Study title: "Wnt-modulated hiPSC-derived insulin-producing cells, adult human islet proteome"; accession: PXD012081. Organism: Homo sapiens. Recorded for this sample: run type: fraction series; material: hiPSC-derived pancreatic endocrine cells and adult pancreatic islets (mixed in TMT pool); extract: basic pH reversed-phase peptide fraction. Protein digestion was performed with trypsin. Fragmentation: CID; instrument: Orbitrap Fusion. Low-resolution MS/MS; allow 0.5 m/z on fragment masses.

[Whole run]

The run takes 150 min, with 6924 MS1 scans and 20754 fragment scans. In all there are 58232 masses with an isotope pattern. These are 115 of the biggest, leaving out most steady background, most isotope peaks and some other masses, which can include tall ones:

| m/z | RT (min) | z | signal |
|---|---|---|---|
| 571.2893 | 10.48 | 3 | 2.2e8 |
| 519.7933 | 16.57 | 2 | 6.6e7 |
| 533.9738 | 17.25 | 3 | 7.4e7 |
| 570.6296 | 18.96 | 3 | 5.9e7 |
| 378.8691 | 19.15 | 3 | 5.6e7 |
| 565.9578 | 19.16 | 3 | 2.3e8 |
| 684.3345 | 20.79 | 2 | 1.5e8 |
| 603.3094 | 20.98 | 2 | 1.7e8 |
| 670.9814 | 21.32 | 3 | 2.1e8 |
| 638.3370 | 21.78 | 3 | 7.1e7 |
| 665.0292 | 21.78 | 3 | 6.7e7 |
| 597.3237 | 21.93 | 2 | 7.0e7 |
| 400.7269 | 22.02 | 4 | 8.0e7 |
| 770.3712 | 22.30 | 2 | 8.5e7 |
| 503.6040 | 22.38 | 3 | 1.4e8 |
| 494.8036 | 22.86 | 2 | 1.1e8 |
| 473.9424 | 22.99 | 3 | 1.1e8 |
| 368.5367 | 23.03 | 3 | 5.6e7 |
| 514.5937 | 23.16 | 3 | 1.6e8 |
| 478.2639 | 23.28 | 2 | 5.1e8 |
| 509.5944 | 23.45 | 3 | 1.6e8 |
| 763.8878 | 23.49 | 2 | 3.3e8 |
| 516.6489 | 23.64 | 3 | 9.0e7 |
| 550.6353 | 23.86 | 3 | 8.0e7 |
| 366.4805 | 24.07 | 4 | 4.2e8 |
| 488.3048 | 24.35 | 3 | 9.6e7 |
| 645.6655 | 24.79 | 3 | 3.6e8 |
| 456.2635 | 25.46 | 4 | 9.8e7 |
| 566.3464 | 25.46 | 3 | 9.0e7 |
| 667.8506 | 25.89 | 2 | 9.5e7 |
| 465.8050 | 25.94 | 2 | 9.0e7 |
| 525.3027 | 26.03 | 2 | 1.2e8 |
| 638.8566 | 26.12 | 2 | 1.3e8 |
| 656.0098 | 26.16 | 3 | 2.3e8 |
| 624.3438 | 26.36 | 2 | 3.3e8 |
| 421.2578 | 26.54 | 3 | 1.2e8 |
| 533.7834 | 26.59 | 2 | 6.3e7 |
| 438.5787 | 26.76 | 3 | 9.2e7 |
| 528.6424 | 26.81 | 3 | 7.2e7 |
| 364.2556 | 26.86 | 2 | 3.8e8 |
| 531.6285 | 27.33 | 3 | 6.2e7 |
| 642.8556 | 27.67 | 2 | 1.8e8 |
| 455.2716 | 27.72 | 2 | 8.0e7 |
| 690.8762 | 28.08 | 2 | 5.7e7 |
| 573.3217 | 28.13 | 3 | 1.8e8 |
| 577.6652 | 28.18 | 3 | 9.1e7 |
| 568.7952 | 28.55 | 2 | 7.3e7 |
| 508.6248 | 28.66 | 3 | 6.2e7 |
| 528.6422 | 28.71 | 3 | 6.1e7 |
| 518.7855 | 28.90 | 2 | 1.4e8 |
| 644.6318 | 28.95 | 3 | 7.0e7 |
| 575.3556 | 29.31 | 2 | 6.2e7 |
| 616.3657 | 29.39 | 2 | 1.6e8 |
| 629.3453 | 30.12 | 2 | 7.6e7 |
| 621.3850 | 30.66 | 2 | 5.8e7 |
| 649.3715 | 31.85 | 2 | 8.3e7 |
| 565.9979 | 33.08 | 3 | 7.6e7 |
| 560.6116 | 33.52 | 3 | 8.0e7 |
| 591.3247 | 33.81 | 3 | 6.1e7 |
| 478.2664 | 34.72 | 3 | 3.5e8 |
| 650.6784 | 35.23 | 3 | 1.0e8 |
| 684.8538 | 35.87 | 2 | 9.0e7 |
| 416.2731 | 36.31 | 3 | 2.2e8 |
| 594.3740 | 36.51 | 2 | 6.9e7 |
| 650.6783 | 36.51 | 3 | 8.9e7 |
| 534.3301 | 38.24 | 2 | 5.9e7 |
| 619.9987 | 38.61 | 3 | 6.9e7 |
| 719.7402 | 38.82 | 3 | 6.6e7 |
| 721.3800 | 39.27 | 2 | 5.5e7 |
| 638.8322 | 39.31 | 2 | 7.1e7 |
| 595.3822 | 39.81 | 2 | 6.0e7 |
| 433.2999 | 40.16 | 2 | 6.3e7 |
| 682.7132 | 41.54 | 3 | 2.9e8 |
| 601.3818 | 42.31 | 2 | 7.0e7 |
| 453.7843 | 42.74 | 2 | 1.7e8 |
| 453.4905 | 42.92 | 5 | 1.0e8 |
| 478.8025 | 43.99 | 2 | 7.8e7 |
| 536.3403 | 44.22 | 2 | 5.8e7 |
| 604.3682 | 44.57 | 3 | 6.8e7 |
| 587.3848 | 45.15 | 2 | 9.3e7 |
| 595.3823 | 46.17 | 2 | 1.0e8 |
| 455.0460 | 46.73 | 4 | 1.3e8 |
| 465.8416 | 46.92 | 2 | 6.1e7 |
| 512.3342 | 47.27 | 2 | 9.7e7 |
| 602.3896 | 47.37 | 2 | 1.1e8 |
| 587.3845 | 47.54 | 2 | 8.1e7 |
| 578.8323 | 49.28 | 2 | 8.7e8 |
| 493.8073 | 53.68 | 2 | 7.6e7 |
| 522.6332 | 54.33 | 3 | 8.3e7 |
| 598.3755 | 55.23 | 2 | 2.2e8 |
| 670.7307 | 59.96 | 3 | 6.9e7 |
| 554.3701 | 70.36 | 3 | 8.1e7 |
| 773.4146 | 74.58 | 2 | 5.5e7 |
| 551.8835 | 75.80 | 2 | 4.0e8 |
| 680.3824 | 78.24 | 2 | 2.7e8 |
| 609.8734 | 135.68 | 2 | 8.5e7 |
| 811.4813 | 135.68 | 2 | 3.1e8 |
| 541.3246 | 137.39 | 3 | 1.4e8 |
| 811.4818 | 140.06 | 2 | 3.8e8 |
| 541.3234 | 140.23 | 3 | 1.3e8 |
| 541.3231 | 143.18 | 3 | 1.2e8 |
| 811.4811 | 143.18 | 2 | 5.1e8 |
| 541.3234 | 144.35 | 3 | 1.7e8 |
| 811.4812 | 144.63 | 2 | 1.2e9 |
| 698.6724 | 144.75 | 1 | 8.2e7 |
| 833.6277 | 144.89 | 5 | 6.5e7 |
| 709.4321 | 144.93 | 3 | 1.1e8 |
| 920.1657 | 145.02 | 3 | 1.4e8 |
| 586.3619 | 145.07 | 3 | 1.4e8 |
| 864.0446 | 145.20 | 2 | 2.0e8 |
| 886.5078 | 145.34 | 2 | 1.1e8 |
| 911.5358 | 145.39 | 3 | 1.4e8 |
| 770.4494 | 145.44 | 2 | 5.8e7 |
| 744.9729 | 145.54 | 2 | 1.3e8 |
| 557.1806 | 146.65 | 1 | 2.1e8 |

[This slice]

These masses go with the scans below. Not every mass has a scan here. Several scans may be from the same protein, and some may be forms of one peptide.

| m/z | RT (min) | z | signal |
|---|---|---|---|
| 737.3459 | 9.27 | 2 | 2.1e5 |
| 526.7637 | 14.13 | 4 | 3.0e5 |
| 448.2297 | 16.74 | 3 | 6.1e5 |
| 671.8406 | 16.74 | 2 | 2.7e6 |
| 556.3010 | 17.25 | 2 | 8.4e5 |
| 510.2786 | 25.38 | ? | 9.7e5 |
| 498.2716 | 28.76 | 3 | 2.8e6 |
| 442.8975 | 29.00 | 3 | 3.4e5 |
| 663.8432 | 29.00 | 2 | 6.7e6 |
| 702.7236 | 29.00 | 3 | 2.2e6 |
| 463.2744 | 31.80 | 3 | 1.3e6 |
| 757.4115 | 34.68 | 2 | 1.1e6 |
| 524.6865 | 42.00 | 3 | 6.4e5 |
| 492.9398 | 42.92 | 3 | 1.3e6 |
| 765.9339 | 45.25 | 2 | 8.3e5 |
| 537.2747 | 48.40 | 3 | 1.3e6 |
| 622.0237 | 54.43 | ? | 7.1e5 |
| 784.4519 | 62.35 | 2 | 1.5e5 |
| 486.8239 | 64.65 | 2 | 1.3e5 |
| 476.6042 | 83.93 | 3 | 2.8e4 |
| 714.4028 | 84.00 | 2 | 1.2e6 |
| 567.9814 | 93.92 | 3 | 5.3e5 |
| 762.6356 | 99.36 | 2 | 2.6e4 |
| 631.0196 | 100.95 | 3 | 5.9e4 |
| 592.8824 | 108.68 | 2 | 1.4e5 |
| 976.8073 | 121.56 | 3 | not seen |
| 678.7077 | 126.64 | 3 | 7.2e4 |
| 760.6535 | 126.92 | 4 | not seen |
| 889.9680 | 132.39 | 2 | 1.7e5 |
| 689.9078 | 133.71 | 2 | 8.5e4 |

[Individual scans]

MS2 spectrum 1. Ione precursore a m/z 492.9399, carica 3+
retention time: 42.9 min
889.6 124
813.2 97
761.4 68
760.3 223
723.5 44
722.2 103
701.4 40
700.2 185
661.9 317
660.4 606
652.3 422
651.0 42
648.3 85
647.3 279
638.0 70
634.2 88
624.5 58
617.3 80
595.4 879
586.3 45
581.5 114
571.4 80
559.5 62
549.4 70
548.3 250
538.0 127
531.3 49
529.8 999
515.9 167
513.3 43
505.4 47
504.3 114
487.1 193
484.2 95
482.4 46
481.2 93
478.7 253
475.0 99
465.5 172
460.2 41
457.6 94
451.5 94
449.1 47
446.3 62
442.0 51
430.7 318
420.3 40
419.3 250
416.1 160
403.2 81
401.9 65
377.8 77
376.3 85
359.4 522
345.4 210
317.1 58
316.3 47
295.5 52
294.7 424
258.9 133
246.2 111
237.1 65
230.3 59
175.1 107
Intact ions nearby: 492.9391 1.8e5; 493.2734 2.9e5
ID: [TMT6plex]-SRDEIVEMIR
Conf.: 99%
Other possibilities: none
Protein: Unconventional myosin-XVIIIa (MYO18A, Q92614)
What each peak is: 175.1 = y1, 419.3 = y3, 548.3 = y4, 647.3 = y5, 889.6 = y7, 317.1 = b1, 237.1 = b2^2, 294.7 = b3^2, 359.4 = b4^2, 416.1 = b5^2, 465.5 = b6^2, 529.8 = b7^2, 595.4 = b8^2, 652.3 = b9^2, 531.3 = y4-NH3, 571.4 = b3-NH3, 586.3 = b8-H2O^2, 487.1 = parent-H2O^3, 420.3 = y3 M+1, 549.4 = y4 M+1, 648.3 = y5 M+1

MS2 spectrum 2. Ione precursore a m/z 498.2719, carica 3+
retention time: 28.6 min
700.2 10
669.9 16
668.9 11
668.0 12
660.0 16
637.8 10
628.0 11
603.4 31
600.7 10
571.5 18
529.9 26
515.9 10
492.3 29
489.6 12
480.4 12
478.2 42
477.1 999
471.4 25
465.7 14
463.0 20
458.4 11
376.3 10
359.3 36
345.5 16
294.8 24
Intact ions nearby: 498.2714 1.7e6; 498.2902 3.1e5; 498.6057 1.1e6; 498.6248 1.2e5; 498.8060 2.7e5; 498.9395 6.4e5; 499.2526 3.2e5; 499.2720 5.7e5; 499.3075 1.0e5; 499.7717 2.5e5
Compared with scan 1, this peptide measures about 16.00 Da heavier. Recurring here: scan 1's b3^2, b4^2 and b7^2. Shifted by that mass, divided by the ion's charge: that scan's b8^2 to 603.4.
ID: [TMT6plex]-SRDEIVEM[Oxidation]IR
Conf.: 90%
Other possibilities: none
Protein: Unconventional myosin-XVIIIa (MYO18A, Q92614)
What each peak is: 294.8 = b3^2, 359.3 = b4^2, 529.9 = b7^2, 603.4 = b8^2, 492.3 = parent-H2O^3

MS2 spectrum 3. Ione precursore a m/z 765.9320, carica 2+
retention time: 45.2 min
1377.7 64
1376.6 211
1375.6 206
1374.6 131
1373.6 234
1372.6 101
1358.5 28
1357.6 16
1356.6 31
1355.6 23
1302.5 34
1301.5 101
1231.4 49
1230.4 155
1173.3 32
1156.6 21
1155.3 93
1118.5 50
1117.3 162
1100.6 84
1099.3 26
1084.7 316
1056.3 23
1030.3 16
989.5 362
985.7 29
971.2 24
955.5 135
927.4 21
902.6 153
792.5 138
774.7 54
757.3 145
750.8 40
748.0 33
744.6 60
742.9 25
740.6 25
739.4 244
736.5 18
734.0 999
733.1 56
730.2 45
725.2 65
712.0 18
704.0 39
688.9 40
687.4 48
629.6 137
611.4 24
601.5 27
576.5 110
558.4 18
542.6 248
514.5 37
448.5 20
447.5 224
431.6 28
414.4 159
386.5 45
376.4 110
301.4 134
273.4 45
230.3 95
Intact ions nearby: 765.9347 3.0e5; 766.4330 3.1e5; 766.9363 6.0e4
ID: [TMT6plex]-ALQSYYEAK[TMT6plex]
Conf.: 99%
Other possibilities: none
Protein: U3 small nucleolar RNA-associated protein 14 homolog A (UTP14A, Q9BVJ6) (or a close relative)
What each peak is: 376.4 = y1, 447.5 = y2, 576.5 = y3, 739.4 = y4, 902.6 = y5, 989.5 = y6, 301.4 = b1, 414.4 = b2, 542.6 = b3, 629.6 = b4, 792.5 = b5, 955.5 = b6, 1084.7 = b7, 558.4 = y3-H2O, 1100.6 = y7-NH3, 611.4 = b4-H2O, 774.7 = b5-H2O, 273.4 = a1, 386.5 = a2, 514.5 = a3, 601.5 = a4, 757.3 = parent-H2O^2, 448.5 = y2 M+1

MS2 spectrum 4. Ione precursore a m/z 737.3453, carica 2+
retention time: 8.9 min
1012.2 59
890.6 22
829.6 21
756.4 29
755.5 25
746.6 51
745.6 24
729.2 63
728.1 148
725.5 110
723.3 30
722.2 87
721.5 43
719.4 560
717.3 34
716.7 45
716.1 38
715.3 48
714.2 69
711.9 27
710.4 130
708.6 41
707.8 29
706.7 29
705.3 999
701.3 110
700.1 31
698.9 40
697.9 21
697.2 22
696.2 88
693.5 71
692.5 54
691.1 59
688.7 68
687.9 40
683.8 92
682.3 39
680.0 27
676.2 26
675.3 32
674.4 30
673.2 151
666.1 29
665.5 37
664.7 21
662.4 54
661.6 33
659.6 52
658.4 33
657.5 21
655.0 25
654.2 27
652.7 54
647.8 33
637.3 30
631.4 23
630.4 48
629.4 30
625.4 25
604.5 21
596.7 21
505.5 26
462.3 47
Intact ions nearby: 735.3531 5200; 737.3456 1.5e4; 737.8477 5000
ID: [TMT6plex]-M[Oxidation]QTYQDAESR
Conf.: 70%
Other possibilities: none
Protein: 5'-nucleotidase domain-containing protein 2 (NT5DC2, Q9H857), if the peptide is right
What each peak is: 462.3 = y4, 705.3 = y6, 728.1 = parent-H2O^2

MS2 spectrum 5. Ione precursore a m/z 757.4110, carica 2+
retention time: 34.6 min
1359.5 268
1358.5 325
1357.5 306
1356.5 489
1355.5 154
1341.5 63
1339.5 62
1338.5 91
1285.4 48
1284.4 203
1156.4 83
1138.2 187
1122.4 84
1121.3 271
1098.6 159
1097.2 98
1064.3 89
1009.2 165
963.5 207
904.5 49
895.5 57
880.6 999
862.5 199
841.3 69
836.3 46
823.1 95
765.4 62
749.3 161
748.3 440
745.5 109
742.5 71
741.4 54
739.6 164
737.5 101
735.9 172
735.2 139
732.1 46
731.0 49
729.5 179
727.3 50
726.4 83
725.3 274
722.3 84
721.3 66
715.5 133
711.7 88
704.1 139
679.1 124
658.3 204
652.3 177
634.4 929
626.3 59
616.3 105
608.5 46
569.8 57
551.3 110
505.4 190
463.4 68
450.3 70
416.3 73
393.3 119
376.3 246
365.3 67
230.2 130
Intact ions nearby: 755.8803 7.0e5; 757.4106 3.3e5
ID: [TMT6plex]-YGTTLDEEK[TMT6plex]
Conf.: 99%
Other possibilities: none
Protein: Teneurin-4 (TENM4, Q6N022)
What each peak is: 376.3 = y1, 505.4 = y2, 634.4 = y3, 862.5 = y5, 963.5 = y6, 393.3 = b1, 450.3 = b2, 551.3 = b3, 652.3 = b4, 765.4 = b5, 880.6 = b6, 1009.2 = b7, 616.3 = y3-H2O, 365.3 = a1, 737.5 = a5, 748.3 = parent-H2O^2

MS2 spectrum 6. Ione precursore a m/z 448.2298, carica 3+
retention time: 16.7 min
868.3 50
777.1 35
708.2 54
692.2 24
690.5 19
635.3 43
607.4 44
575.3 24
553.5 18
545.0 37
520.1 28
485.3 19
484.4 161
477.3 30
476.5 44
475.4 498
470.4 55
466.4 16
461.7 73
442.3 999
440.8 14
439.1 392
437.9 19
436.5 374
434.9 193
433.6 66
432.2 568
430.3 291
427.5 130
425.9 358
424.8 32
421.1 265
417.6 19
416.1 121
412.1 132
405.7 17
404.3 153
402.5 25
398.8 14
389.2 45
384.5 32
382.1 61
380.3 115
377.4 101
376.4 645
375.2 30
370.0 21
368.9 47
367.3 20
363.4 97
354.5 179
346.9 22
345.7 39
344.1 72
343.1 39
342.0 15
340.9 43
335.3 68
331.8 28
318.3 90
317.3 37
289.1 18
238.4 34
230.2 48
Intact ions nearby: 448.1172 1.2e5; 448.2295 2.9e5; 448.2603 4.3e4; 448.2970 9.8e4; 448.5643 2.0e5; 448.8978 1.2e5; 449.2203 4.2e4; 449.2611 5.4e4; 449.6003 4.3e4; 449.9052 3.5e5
ID: [TMT6plex]-DDM[Oxidation]TC[Carbamidomethyl]VK[TMT6plex]
Conf.: 99%
Other possibilities: none
Protein: 4-trimethylaminobutyraldehyde dehydrogenase (ALDH9A1, P49189)
What each peak is: 376.4 = y1, 475.4 = y2, 635.3 = y3, 318.3 = y3^2, 368.9 = y4^2, 607.4 = b3, 708.2 = b4, 354.5 = b4^2, 868.3 = b5, 434.9 = b5^2, 484.4 = b6^2, 425.9 = b5-H2O^2, 317.3 = a1, 432.2 = a2, 377.4 = y1 M+1, 476.5 = y2 M+1

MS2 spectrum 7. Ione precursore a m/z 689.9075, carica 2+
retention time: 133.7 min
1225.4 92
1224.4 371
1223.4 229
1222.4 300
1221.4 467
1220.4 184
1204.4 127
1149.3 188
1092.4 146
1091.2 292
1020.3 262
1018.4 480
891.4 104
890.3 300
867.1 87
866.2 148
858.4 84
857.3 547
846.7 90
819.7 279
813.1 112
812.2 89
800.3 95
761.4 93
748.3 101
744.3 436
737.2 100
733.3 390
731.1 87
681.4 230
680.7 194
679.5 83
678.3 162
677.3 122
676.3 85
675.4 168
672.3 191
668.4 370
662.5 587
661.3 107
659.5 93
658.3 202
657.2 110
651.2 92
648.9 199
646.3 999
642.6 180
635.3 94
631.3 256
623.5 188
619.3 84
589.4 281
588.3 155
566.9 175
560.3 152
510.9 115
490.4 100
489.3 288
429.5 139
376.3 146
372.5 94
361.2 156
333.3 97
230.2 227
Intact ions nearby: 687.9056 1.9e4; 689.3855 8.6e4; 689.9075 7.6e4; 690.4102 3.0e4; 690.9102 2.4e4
ID: [TMT6plex]-MQAALLYALR
Conf.: 99%
Other possibilities: none
Protein: Sestrin-2 (SESN2, P58004)
What each peak is: 635.3 = y5, 748.3 = y6, 890.3 = y8, 1018.4 = y9, 361.2 = b1, 489.3 = b2, 560.3 = b3, 631.3 = b4, 744.3 = b5, 857.3 = b6, 1020.3 = b7, 1204.4 = b9, 680.7 = parent-H2O^2, 490.4 = b2 M+1, 858.4 = b6 M+1, 891.4 = y8 M+1

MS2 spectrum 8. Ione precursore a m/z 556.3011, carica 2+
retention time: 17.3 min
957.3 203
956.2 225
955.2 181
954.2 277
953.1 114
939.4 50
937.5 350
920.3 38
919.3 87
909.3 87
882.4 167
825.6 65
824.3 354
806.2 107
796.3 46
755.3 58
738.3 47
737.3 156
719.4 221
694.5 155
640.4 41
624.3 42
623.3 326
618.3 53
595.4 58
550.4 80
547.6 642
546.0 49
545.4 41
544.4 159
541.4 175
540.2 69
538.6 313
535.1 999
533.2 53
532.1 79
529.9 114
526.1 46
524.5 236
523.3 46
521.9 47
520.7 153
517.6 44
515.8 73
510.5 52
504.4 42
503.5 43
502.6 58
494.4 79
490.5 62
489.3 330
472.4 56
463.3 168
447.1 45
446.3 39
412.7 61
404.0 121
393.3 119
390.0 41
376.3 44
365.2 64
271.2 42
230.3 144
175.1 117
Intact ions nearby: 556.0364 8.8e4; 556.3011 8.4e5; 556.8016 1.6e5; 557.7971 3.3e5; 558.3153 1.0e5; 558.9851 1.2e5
ID: [TMT6plex]-YTENSLR
Conf.: 99%
Other possibilities: none
Protein: Alpha-(1,6)-fucosyltransferase (FUT8, Q9BYC5)
What each peak is: 175.1 = y1, 489.3 = y4, 618.3 = y5, 719.4 = y6, 393.3 = b1, 494.4 = b2, 623.3 = b3, 737.3 = b4, 824.3 = b5, 937.5 = b6, 271.2 = y2-NH3, 365.2 = a1, 595.4 = a3, 547.6 = parent-H2O^2, 490.5 = y4 M+1, 624.3 = b3 M+1, 738.3 = b4 M+1

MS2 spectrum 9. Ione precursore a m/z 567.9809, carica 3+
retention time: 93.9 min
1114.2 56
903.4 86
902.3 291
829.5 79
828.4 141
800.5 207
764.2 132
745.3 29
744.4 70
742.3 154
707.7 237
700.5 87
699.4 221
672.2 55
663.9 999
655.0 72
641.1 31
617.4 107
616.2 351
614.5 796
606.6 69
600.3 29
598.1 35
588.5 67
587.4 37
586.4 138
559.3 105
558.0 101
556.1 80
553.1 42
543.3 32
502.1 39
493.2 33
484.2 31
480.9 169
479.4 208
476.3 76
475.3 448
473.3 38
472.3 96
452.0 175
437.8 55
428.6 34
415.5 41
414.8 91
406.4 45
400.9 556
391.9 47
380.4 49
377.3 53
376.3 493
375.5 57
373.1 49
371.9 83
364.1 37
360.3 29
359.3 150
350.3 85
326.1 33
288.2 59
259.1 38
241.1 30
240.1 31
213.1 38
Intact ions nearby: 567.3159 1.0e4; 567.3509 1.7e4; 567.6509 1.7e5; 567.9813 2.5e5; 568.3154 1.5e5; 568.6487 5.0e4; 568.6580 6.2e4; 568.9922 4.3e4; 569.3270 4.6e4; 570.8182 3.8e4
ID: [TMT6plex]-ENLLEEQ[Deamidated]GSIALR
Conf.: 40%
Other possibilities: [TMT6plex]-ENLLEEQGSIALR as its M+1 isotope (prob. 5%)
Protein: Spectrin alpha chain, non-erythrocytic 1 (SPTAN1, Q13813), if the peptide is right
What each peak is, assuming the first: 288.2 = y2, 472.3 = y4, 559.3 = y5, 373.1 = y7^2, 437.8 = y8^2, 586.4 = b3, 699.4 = b4, 350.3 = b4^2, 828.4 = b5, 414.8 = b5^2, 479.4 = b6^2, 707.7 = b11^2, 764.2 = b12^2, 359.3 = y3 or b1, 616.2 = y6 or b9^2, 587.4 = b3 M+1, 700.5 = b4 M+1, 829.5 = b5 M+1

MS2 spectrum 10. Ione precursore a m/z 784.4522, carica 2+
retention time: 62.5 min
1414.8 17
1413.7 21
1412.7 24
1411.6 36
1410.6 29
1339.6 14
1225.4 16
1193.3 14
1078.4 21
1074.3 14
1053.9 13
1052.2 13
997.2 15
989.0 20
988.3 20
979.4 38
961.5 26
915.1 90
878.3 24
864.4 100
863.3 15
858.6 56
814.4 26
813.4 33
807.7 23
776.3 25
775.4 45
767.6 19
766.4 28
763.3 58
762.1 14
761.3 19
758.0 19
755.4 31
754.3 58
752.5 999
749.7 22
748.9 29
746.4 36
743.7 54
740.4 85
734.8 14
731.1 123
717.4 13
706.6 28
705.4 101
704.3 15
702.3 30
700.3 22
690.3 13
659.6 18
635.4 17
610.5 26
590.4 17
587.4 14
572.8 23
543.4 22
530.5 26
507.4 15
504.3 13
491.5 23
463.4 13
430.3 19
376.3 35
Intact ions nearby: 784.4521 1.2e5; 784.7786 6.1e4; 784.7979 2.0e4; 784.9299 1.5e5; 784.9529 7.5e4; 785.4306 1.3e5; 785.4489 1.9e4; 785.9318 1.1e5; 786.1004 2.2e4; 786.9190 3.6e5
ID: [TMT6plex]-TVLM[Oxidation]ATAQMK[TMT6plex]
Conf.: 90%
Other possibilities: none
Protein: Dedicator of cytokinesis protein 11 (DOCK11, Q5JSL3) (or a close relative)
What each peak is: 376.3 = y1, 543.4 = b3, 775.4 = parent-H2O^2

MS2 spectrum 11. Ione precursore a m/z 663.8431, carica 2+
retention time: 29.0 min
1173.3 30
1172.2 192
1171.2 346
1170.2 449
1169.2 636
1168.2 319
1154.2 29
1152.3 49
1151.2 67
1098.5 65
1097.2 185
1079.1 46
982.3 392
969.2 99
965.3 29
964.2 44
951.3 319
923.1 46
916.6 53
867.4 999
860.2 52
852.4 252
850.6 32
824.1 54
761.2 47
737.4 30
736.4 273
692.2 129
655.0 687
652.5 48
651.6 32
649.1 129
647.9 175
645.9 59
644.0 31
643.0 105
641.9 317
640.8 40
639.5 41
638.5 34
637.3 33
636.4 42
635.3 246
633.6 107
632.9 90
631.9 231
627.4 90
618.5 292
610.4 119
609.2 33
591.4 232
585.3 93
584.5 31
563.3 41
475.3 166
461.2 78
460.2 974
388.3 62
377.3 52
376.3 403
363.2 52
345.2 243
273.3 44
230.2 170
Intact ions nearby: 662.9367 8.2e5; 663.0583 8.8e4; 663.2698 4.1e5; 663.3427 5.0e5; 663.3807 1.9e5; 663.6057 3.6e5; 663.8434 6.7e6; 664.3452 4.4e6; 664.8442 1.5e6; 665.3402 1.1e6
Relative to scan 6, the neutral mass is about 16.00 Da lighter. The peaks in common include scan 6's y1, y2 and y3. Moved by the same mass: scan 6's b3 to 591.4, b4 to 692.2, b5 to 852.4.
ID: [TMT6plex]-DDMTC[Carbamidomethyl]VK[TMT6plex]
Conf.: 99%
Other possibilities: none
Protein: 4-trimethylaminobutyraldehyde dehydrogenase (ALDH9A1, P49189)
What each peak is: 376.3 = y1, 475.3 = y2, 635.3 = y3, 736.4 = y4, 867.4 = y5, 982.3 = y6, 345.2 = b1, 460.2 = b2, 591.4 = b3, 692.2 = b4, 852.4 = b5, 951.3 = b6, 563.3 = a3, 655.0 = parent-H2O^2, 377.3 = y1 M+1, 461.2 = b2 M+1, 636.4 = y3 M+1, 737.4 = y4 M+1

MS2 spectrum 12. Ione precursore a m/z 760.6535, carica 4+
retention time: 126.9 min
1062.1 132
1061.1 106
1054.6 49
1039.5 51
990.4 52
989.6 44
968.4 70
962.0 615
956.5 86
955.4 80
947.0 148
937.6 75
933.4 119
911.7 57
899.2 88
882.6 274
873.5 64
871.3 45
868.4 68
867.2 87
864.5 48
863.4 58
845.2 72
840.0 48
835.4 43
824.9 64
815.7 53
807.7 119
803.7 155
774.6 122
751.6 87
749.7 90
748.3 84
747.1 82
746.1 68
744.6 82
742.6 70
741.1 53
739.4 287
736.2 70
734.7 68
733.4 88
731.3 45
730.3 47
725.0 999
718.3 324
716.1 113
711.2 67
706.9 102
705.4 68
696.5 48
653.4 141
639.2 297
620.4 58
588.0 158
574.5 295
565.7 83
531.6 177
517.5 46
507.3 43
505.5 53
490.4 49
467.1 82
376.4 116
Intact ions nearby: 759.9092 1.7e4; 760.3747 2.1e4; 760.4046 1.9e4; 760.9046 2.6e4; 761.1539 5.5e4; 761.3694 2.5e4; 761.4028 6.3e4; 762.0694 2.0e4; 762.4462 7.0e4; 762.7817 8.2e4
ID: [TMT6plex]-DK[TMT6plex]TEELMELTDEQRNELMK[TMT6plex]
Conf.: 99%
Other possibilities: none
Protein: Ubiquitin carboxyl-terminal hydrolase 47 (USP47, Q96K76)
What each peak is: 376.4 = y1, 507.3 = y2, 620.4 = y3, 749.7 = y4, 574.5 = y7^2, 639.2 = y8^2, 696.5 = y9^2, 747.1 = y10^2, 990.4 = y14^2, 1054.6 = y15^2, 467.1 = b4^2, 531.6 = b5^2, 588.0 = b6^2, 653.4 = b7^2, 718.3 = b8^2, 774.6 = b9^2, 882.6 = b11^2, 947.0 = b12^2, 807.7 = b16^3, 490.4 = y2-NH3, 803.7 = b3 or y11^2

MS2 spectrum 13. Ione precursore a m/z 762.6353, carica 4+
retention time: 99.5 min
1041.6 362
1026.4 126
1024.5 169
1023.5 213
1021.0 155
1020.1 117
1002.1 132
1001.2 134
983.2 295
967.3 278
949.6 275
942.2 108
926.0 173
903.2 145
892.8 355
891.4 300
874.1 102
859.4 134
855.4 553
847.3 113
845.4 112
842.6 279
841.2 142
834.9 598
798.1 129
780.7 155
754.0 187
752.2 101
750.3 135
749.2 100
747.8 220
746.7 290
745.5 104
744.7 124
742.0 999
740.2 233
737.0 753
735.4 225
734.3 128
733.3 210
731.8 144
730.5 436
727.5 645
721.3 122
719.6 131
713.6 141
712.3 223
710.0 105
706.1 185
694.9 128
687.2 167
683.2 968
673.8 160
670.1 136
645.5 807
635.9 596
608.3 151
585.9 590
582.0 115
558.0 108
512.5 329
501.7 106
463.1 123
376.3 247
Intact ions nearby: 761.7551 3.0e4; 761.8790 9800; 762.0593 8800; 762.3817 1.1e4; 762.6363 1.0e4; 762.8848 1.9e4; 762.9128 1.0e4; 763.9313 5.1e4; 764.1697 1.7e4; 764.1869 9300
ID: [TMT6plex]-RTPLQHEAPLWMDQLC[Carbamidomethyl]TGC[Carbamidomethyl]M[Oxidation]K[TMT6plex] as its M+1 isotope
Conf.: 99%
Other possibilities: none
Protein: 5'-nucleotidase domain-containing protein 2 (NT5DC2, Q9H857)
What each peak is: 376.3 = y1, 683.2 = y3, 740.2 = y4, 841.2 = y5, 1001.2 = y6, 744.7 = y10^2, 582.0 = b8^2, 845.4 = b12^2, 903.2 = b13^2, 1023.5 = b15^2, 891.4 = b20^3

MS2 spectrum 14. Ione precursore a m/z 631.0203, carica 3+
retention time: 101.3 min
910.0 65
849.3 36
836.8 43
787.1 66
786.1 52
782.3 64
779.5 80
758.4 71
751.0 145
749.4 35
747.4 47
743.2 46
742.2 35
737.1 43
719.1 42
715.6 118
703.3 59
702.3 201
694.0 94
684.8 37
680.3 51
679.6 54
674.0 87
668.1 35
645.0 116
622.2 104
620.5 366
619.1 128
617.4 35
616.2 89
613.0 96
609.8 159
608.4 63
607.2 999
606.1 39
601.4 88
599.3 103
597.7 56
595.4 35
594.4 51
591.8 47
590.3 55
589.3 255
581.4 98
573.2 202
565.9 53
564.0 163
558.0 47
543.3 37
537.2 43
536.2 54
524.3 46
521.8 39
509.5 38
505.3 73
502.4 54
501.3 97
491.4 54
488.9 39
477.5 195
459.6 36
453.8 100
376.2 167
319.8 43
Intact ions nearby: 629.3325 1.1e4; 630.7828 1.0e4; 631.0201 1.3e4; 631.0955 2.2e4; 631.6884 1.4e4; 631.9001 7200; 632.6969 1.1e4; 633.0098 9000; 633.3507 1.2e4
ID: [TMT6plex]-DVETLQQTIEEK[TMT6plex]
Conf.: 80%
Other possibilities: none
Protein: Golgin subfamily B member 1 (GOLGB1, Q14789), if the peptide is right
What each peak is: 376.2 = y1, 505.3 = y2, 747.4 = y4, 488.9 = y6^2, 609.8 = y8^2, 573.2 = b3, 694.0 = b10^2, 616.2 = y3-H2O, 715.6 = y10-H2O^2, 564.0 = b8-H2O^2, 620.5 = b9-H2O^2, 617.4 = y3-H2O M+1

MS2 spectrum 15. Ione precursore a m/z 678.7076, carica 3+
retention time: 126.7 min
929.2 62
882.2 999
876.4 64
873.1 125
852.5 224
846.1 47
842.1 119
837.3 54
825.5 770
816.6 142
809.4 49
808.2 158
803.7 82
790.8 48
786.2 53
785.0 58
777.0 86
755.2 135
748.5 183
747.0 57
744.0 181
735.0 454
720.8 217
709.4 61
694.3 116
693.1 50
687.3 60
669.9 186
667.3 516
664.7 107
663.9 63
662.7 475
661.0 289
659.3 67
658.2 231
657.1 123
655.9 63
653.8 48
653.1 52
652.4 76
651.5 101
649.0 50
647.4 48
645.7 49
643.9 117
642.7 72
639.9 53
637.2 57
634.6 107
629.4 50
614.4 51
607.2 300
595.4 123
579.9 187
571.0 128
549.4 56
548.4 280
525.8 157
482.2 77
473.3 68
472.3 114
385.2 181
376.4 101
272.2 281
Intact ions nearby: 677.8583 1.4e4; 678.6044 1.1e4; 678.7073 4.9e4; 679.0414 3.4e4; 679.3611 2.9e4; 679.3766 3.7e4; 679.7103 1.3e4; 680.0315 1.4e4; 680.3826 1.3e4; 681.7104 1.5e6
ID: [TMT6plex]-PLSDISSQTQSIYIPR
Conf.: 90%
Other possibilities: none
Protein: V-type proton ATPase catalytic subunit A (ATP6V1A, P38606)
What each peak is: 272.2 = y2, 385.2 = y3, 548.4 = y4, 748.5 = y6, 579.9 = b9^2, 643.9 = b10^2, 744.0 = b12^2, 825.5 = b13^2, 882.2 = b14^2, 571.0 = b9-H2O^2, 735.0 = b12-H2O^2, 816.6 = b13-H2O^2, 873.1 = b14-H2O^2, 549.4 = y4 M+1

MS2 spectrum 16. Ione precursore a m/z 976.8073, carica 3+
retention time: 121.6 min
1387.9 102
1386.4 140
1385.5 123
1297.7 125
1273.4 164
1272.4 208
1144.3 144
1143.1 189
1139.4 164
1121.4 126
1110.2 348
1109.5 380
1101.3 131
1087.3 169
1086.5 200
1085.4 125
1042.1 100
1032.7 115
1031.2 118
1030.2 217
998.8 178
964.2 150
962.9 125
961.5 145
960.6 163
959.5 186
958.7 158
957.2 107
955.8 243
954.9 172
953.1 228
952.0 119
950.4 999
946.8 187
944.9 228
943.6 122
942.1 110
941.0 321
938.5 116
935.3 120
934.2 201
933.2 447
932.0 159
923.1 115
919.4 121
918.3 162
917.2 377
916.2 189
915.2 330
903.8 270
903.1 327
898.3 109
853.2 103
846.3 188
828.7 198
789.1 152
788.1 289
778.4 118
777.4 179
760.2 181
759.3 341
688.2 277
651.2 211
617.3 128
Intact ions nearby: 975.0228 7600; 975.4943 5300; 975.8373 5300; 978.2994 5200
ID: [TMT6plex]-ASASAAASSPAGGGAEALELLEHC[Carbamidomethyl]GVC[Carbamidomethyl]R
Conf.: 99%
Other possibilities: none
Protein: Transcription intermediary factor 1-beta (TRIM28, Q13263)
What each peak is: 651.2 = y5, 788.1 = y6, 917.2 = y7, 1030.2 = y8, 1143.1 = y9, 1385.5 = y11, 1042.1 = y20^2, 1085.4 = y21^2, 617.3 = b5, 688.2 = b6, 759.3 = b7, 846.3 = b8, 933.2 = b9, 1101.3 = b11, 1139.4 = b23^2, 1297.7 = b26^2, 915.2 = b9-H2O, 828.7 = y14^2 or b18^2, 941.0 = b20-H2O^2 or y18-H2O^2, 950.4 = b20^2 or y18^2, 1272.4 = y10 or b14, 760.2 = b7 M+1, 789.1 = y6 M+1, 916.2 = b9-H2O M+1, 918.3 = y7 M+1, 934.2 = b9 M+1, 1031.2 = y8 M+1, 1144.3 = y9 M+1

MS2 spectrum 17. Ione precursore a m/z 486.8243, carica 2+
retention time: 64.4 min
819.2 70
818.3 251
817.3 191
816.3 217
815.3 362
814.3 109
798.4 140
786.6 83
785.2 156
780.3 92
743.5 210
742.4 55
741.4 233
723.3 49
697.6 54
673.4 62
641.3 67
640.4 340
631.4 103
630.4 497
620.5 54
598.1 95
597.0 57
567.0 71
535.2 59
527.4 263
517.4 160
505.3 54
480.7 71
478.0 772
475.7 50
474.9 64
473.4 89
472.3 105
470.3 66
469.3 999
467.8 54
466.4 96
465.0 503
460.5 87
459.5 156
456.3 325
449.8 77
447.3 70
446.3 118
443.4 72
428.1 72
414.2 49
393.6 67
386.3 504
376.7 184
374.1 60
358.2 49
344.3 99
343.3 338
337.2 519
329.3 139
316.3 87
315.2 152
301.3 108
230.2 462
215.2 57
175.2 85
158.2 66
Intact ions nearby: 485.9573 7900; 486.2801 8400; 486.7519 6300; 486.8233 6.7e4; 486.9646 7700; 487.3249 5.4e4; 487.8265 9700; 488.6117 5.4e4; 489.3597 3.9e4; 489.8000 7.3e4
ID: [TMT6plex]-LLALTGR
Conf.: 60%
Other possibilities: [TMT6plex]-ILAIGTR (prob. 35%)
More than one sequence is compatible with the scan.
Protein: Protein O-mannosyl-transferase TMTC2 (TMTC2, Q8N394), if the peptide is right
What each peak is, assuming the first: 175.2 = y1, 446.3 = y4, 517.4 = y5, 630.4 = y6, 343.3 = b1, 456.3 = b2, 527.4 = b3, 640.4 = b4, 741.4 = b5, 798.4 = b6, 158.2 = y1-NH3, 723.3 = b5-H2O, 315.2 = a1, 478.0 = parent-H2O^2, 631.4 = y6 M+1, 641.3 = b4 M+1, 742.4 = b5 M+1

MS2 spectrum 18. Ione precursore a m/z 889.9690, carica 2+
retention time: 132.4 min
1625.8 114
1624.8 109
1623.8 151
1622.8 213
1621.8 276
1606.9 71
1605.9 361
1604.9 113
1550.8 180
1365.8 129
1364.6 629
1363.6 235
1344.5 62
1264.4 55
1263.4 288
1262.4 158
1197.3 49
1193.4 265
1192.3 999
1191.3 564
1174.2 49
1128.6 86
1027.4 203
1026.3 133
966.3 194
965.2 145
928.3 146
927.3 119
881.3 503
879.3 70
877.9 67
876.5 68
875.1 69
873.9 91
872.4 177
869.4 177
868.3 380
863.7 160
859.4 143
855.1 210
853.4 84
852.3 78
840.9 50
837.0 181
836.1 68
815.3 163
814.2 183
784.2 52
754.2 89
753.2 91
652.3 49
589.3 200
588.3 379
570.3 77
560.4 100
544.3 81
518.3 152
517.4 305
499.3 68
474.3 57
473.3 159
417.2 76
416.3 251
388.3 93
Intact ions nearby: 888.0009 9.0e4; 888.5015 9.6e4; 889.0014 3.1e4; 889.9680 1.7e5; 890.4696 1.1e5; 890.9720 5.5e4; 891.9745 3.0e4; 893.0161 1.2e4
ID: [TMT6plex]-WTAPELVTSFQDR
Conf.: 99%
Other possibilities: none
Protein: Serine/threonine-protein kinase LMTK2 (LMTK2, Q8IWU2)
What each peak is: 652.3 = y5, 753.2 = y6, 852.3 = y7, 965.2 = y8, 1191.3 = y10, 1262.4 = y11, 1363.6 = y12, 416.3 = b1, 517.4 = b2, 588.3 = b3, 814.2 = b5, 927.3 = b6, 1026.3 = b7, 1604.9 = b12, 499.3 = b2-H2O, 570.3 = b3-H2O, 1344.5 = b10-NH3, 388.3 = a1, 560.4 = a3, 881.3 = parent-H2O^2, 417.2 = b1 M+1

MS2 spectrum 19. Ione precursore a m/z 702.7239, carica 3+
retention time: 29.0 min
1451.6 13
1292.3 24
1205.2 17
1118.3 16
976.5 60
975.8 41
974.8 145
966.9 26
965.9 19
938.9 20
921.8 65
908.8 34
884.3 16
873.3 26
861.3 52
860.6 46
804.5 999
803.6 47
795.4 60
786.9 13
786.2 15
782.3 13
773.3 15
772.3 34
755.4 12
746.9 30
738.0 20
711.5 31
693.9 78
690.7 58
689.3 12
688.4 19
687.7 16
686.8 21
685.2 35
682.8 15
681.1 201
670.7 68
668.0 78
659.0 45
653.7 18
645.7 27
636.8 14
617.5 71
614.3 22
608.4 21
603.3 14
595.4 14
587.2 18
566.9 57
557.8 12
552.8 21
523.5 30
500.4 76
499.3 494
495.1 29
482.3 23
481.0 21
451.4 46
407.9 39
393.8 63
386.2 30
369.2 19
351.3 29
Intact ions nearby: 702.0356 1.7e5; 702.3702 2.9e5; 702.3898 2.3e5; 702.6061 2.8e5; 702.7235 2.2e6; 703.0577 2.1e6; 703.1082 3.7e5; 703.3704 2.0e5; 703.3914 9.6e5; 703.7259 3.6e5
ID: [TMT6plex]-K[TMT6plex]NISSGSTTSADLPNR
Conf.: 99%
Other possibilities: none
Protein: Spindle and centriole-associated protein 1 (SPICE1, Q8N0Z3)
What each peak is: 386.2 = y3, 499.3 = y4, 614.3 = y5, 685.2 = y6, 772.3 = y7, 873.3 = y8, 974.8 = y9, 351.3 = b2^2, 407.9 = b3^2, 451.4 = b4^2, 566.9 = b7^2, 617.5 = b8^2, 668.0 = b9^2, 711.5 = b10^2, 746.9 = b11^2, 804.5 = b12^2, 482.3 = y4-NH3, 500.4 = y4 M+1, 773.3 = y7 M+1, 975.8 = y9 M+1

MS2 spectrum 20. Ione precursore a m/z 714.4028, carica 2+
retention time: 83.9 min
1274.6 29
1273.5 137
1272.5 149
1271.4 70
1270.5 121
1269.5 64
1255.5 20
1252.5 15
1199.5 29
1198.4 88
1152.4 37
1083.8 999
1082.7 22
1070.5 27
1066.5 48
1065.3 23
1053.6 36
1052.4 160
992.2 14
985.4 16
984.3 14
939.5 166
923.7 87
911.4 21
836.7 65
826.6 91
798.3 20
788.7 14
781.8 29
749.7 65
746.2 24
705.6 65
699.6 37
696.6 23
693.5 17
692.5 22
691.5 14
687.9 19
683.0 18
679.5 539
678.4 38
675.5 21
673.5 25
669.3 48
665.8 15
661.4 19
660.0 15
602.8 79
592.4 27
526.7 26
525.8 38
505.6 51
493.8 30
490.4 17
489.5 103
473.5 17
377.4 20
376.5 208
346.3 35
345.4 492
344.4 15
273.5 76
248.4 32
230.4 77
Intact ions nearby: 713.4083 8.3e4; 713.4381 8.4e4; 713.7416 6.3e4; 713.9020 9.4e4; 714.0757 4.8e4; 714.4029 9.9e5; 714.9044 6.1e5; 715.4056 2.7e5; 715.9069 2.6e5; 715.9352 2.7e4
ID: [TMT6plex]-FQSLMSEK[TMT6plex]
Conf.: 90%
Other possibilities: none
Protein: Golgin subfamily B member 1 (GOLGB1, Q14789)
What each peak is: 376.5 = y1, 377.4 = b1, 923.7 = y6 or b6

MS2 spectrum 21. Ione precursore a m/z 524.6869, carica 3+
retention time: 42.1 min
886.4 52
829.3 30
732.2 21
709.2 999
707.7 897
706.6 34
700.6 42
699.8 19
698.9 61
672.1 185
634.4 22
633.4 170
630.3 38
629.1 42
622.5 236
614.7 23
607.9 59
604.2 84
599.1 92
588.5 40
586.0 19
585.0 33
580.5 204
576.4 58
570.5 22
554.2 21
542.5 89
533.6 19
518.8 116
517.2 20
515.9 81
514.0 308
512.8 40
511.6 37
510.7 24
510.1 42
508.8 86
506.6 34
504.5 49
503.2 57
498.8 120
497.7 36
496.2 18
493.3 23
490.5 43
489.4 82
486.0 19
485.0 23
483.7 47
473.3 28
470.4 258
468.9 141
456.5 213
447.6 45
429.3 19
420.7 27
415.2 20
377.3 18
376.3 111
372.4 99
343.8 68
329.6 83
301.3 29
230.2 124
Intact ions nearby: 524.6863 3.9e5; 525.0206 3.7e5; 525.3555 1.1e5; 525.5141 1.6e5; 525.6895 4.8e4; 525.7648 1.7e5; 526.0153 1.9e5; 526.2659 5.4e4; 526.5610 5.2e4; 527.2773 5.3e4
ID: [TMT6plex]-VK[TMT6plex]GPVGSLK[TMT6plex]
Conf.: 99%
Other possibilities: none
Protein: Ubiquitin carboxyl-terminal hydrolase 47 (USP47, Q96K76)
What each peak is: 376.3 = y1, 489.4 = y2, 576.4 = y3, 633.4 = y4, 622.5 = y8^2, 372.4 = b3^2, 470.4 = b5^2, 498.8 = b6^2, 542.5 = b7^2, 599.1 = b8^2, 301.3 = a1, 518.8 = parent-H2O^3, 377.3 = y1 M+1, 634.4 = y4 M+1

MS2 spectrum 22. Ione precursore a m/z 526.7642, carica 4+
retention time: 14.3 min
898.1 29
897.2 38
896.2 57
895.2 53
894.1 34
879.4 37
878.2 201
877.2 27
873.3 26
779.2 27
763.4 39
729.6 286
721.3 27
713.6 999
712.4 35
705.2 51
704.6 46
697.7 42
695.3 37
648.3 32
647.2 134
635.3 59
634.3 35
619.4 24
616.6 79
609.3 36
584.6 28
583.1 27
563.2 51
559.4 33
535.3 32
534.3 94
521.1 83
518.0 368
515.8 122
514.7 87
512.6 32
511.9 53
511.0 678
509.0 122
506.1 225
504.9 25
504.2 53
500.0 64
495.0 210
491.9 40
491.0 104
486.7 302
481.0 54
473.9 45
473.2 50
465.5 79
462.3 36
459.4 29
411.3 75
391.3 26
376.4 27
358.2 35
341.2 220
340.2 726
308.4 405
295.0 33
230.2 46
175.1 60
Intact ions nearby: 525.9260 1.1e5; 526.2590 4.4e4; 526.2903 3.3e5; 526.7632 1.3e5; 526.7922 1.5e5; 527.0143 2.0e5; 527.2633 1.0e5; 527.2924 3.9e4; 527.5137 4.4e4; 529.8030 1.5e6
ID: [TMT6plex]-SGC[Carbamidomethyl]IPENHGEDM[Oxidation]RK[TMT6plex]
Conf.: 99%
Other possibilities: none
Protein: Pseudouridylate synthase 1 homolog (PUS1, Q9Y606)
What each peak is: 376.4 = y1, 340.2 = y3^2, 491.0 = y6^2, 559.4 = y7^2, 729.6 = y10^2, 486.7 = y10^3, 534.3 = b3, 647.2 = b4, 713.6 = b11^2, 506.1 = a3, 535.3 = b3 M+1, 648.3 = b4 M+1

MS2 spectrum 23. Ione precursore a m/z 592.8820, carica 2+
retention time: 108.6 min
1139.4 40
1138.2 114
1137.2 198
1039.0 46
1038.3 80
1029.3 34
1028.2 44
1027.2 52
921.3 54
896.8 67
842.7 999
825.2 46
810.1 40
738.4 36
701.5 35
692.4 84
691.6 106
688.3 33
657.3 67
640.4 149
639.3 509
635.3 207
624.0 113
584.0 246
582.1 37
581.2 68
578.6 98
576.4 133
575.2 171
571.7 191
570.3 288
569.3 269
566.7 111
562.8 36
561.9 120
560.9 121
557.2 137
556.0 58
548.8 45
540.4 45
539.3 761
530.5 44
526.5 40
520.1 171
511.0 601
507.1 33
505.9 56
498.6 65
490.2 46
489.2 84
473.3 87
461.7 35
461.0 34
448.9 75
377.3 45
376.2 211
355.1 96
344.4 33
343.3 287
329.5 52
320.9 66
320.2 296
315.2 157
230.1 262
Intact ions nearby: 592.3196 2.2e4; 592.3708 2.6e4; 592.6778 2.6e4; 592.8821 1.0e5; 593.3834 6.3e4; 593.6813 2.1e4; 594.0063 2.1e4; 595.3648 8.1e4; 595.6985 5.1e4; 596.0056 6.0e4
ID: no reliable match

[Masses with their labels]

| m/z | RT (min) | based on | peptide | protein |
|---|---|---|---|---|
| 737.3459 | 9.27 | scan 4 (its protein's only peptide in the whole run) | [TMT6plex]-M[Oxidation]QTYQDAESR (uncertain) | NT5DC2, if the peptide is right (rests on one peptide) |
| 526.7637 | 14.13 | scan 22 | [TMT6plex]-SGC[Carbamidomethyl]IPENHGEDM[Oxidation]RK[TMT6plex] | PUS1 |
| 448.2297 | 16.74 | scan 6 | [TMT6plex]-DDM[Oxidation]TC[Carbamidomethyl]VK[TMT6plex] | ALDH9A1 |
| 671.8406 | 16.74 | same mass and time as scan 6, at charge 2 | [TMT6plex]-DDM[Oxidation]TC[Carbamidomethyl]VK[TMT6plex] | ALDH9A1 |
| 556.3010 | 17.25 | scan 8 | [TMT6plex]-YTENSLR | FUT8 |
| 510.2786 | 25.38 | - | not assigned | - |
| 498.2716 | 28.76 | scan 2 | [TMT6plex]-SRDEIVEM[Oxidation]IR | MYO18A |
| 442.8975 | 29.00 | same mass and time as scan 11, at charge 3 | [TMT6plex]-DDMTC[Carbamidomethyl]VK[TMT6plex] | ALDH9A1 |
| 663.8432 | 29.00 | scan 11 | [TMT6plex]-DDMTC[Carbamidomethyl]VK[TMT6plex] | ALDH9A1 |
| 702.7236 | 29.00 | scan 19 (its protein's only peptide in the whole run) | [TMT6plex]-K[TMT6plex]NISSGSTTSADLPNR | SPICE1 (rests on one peptide) |
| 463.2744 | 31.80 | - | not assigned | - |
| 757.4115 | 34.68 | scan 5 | [TMT6plex]-YGTTLDEEK[TMT6plex] | TENM4 |
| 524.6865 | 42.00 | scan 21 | [TMT6plex]-VK[TMT6plex]GPVGSLK[TMT6plex] | USP47 |
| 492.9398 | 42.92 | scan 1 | [TMT6plex]-SRDEIVEMIR | MYO18A |
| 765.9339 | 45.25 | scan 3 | [TMT6plex]-ALQSYYEAK[TMT6plex] | UTP14A (or a close relative) |
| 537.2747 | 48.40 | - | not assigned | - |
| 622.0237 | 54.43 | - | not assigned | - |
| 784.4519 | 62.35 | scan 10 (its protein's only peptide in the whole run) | [TMT6plex]-TVLM[Oxidation]ATAQMK[TMT6plex] | DOCK11 (or a close relative) (rests on one peptide) |
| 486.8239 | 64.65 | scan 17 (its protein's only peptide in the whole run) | [TMT6plex]-LLALTGR (uncertain) | TMTC2, if the peptide is right (rests on one peptide) |
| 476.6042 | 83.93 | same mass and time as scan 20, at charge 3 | [TMT6plex]-FQSLMSEK[TMT6plex] | GOLGB1 |
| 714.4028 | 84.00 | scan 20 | [TMT6plex]-FQSLMSEK[TMT6plex] | GOLGB1 |
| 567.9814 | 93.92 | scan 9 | [TMT6plex]-ENLLEEQ[Deamidated]GSIALR (only a guess) | SPTAN1, if the peptide is right |
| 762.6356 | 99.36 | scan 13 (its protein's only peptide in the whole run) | [TMT6plex]-RTPLQHEAPLWMDQLC[Carbamidomethyl]TGC[Carbamidomethyl]M[Oxidation]K[TMT6plex] as its M+1 isotope | NT5DC2 (rests on one peptide) |
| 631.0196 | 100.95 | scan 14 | [TMT6plex]-DVETLQQTIEEK[TMT6plex] (uncertain) | GOLGB1, if the peptide is right |
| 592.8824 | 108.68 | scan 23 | not assigned | - |
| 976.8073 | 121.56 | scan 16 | [TMT6plex]-ASASAAASSPAGGGAEALELLEHC[Carbamidomethyl]GVC[Carbamidomethyl]R | TRIM28 |
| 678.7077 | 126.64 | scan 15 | [TMT6plex]-PLSDISSQTQSIYIPR | ATP6V1A |
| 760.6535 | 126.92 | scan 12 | [TMT6plex]-DK[TMT6plex]TEELMELTDEQRNELMK[TMT6plex] | USP47 |
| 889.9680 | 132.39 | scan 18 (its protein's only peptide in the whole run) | [TMT6plex]-WTAPELVTSFQDR | LMTK2 (rests on one peptide) |
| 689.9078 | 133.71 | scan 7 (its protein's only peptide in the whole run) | [TMT6plex]-MQAALLYALR | SESN2 (rests on one peptide) |

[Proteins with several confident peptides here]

- Scans 12 and 21: 2 peptides of Ubiquitin carboxyl-terminal hydrolase 47 (USP47, Q96K76). These scans cover residues 859-867 and 1319-1337 of its 1375 residues.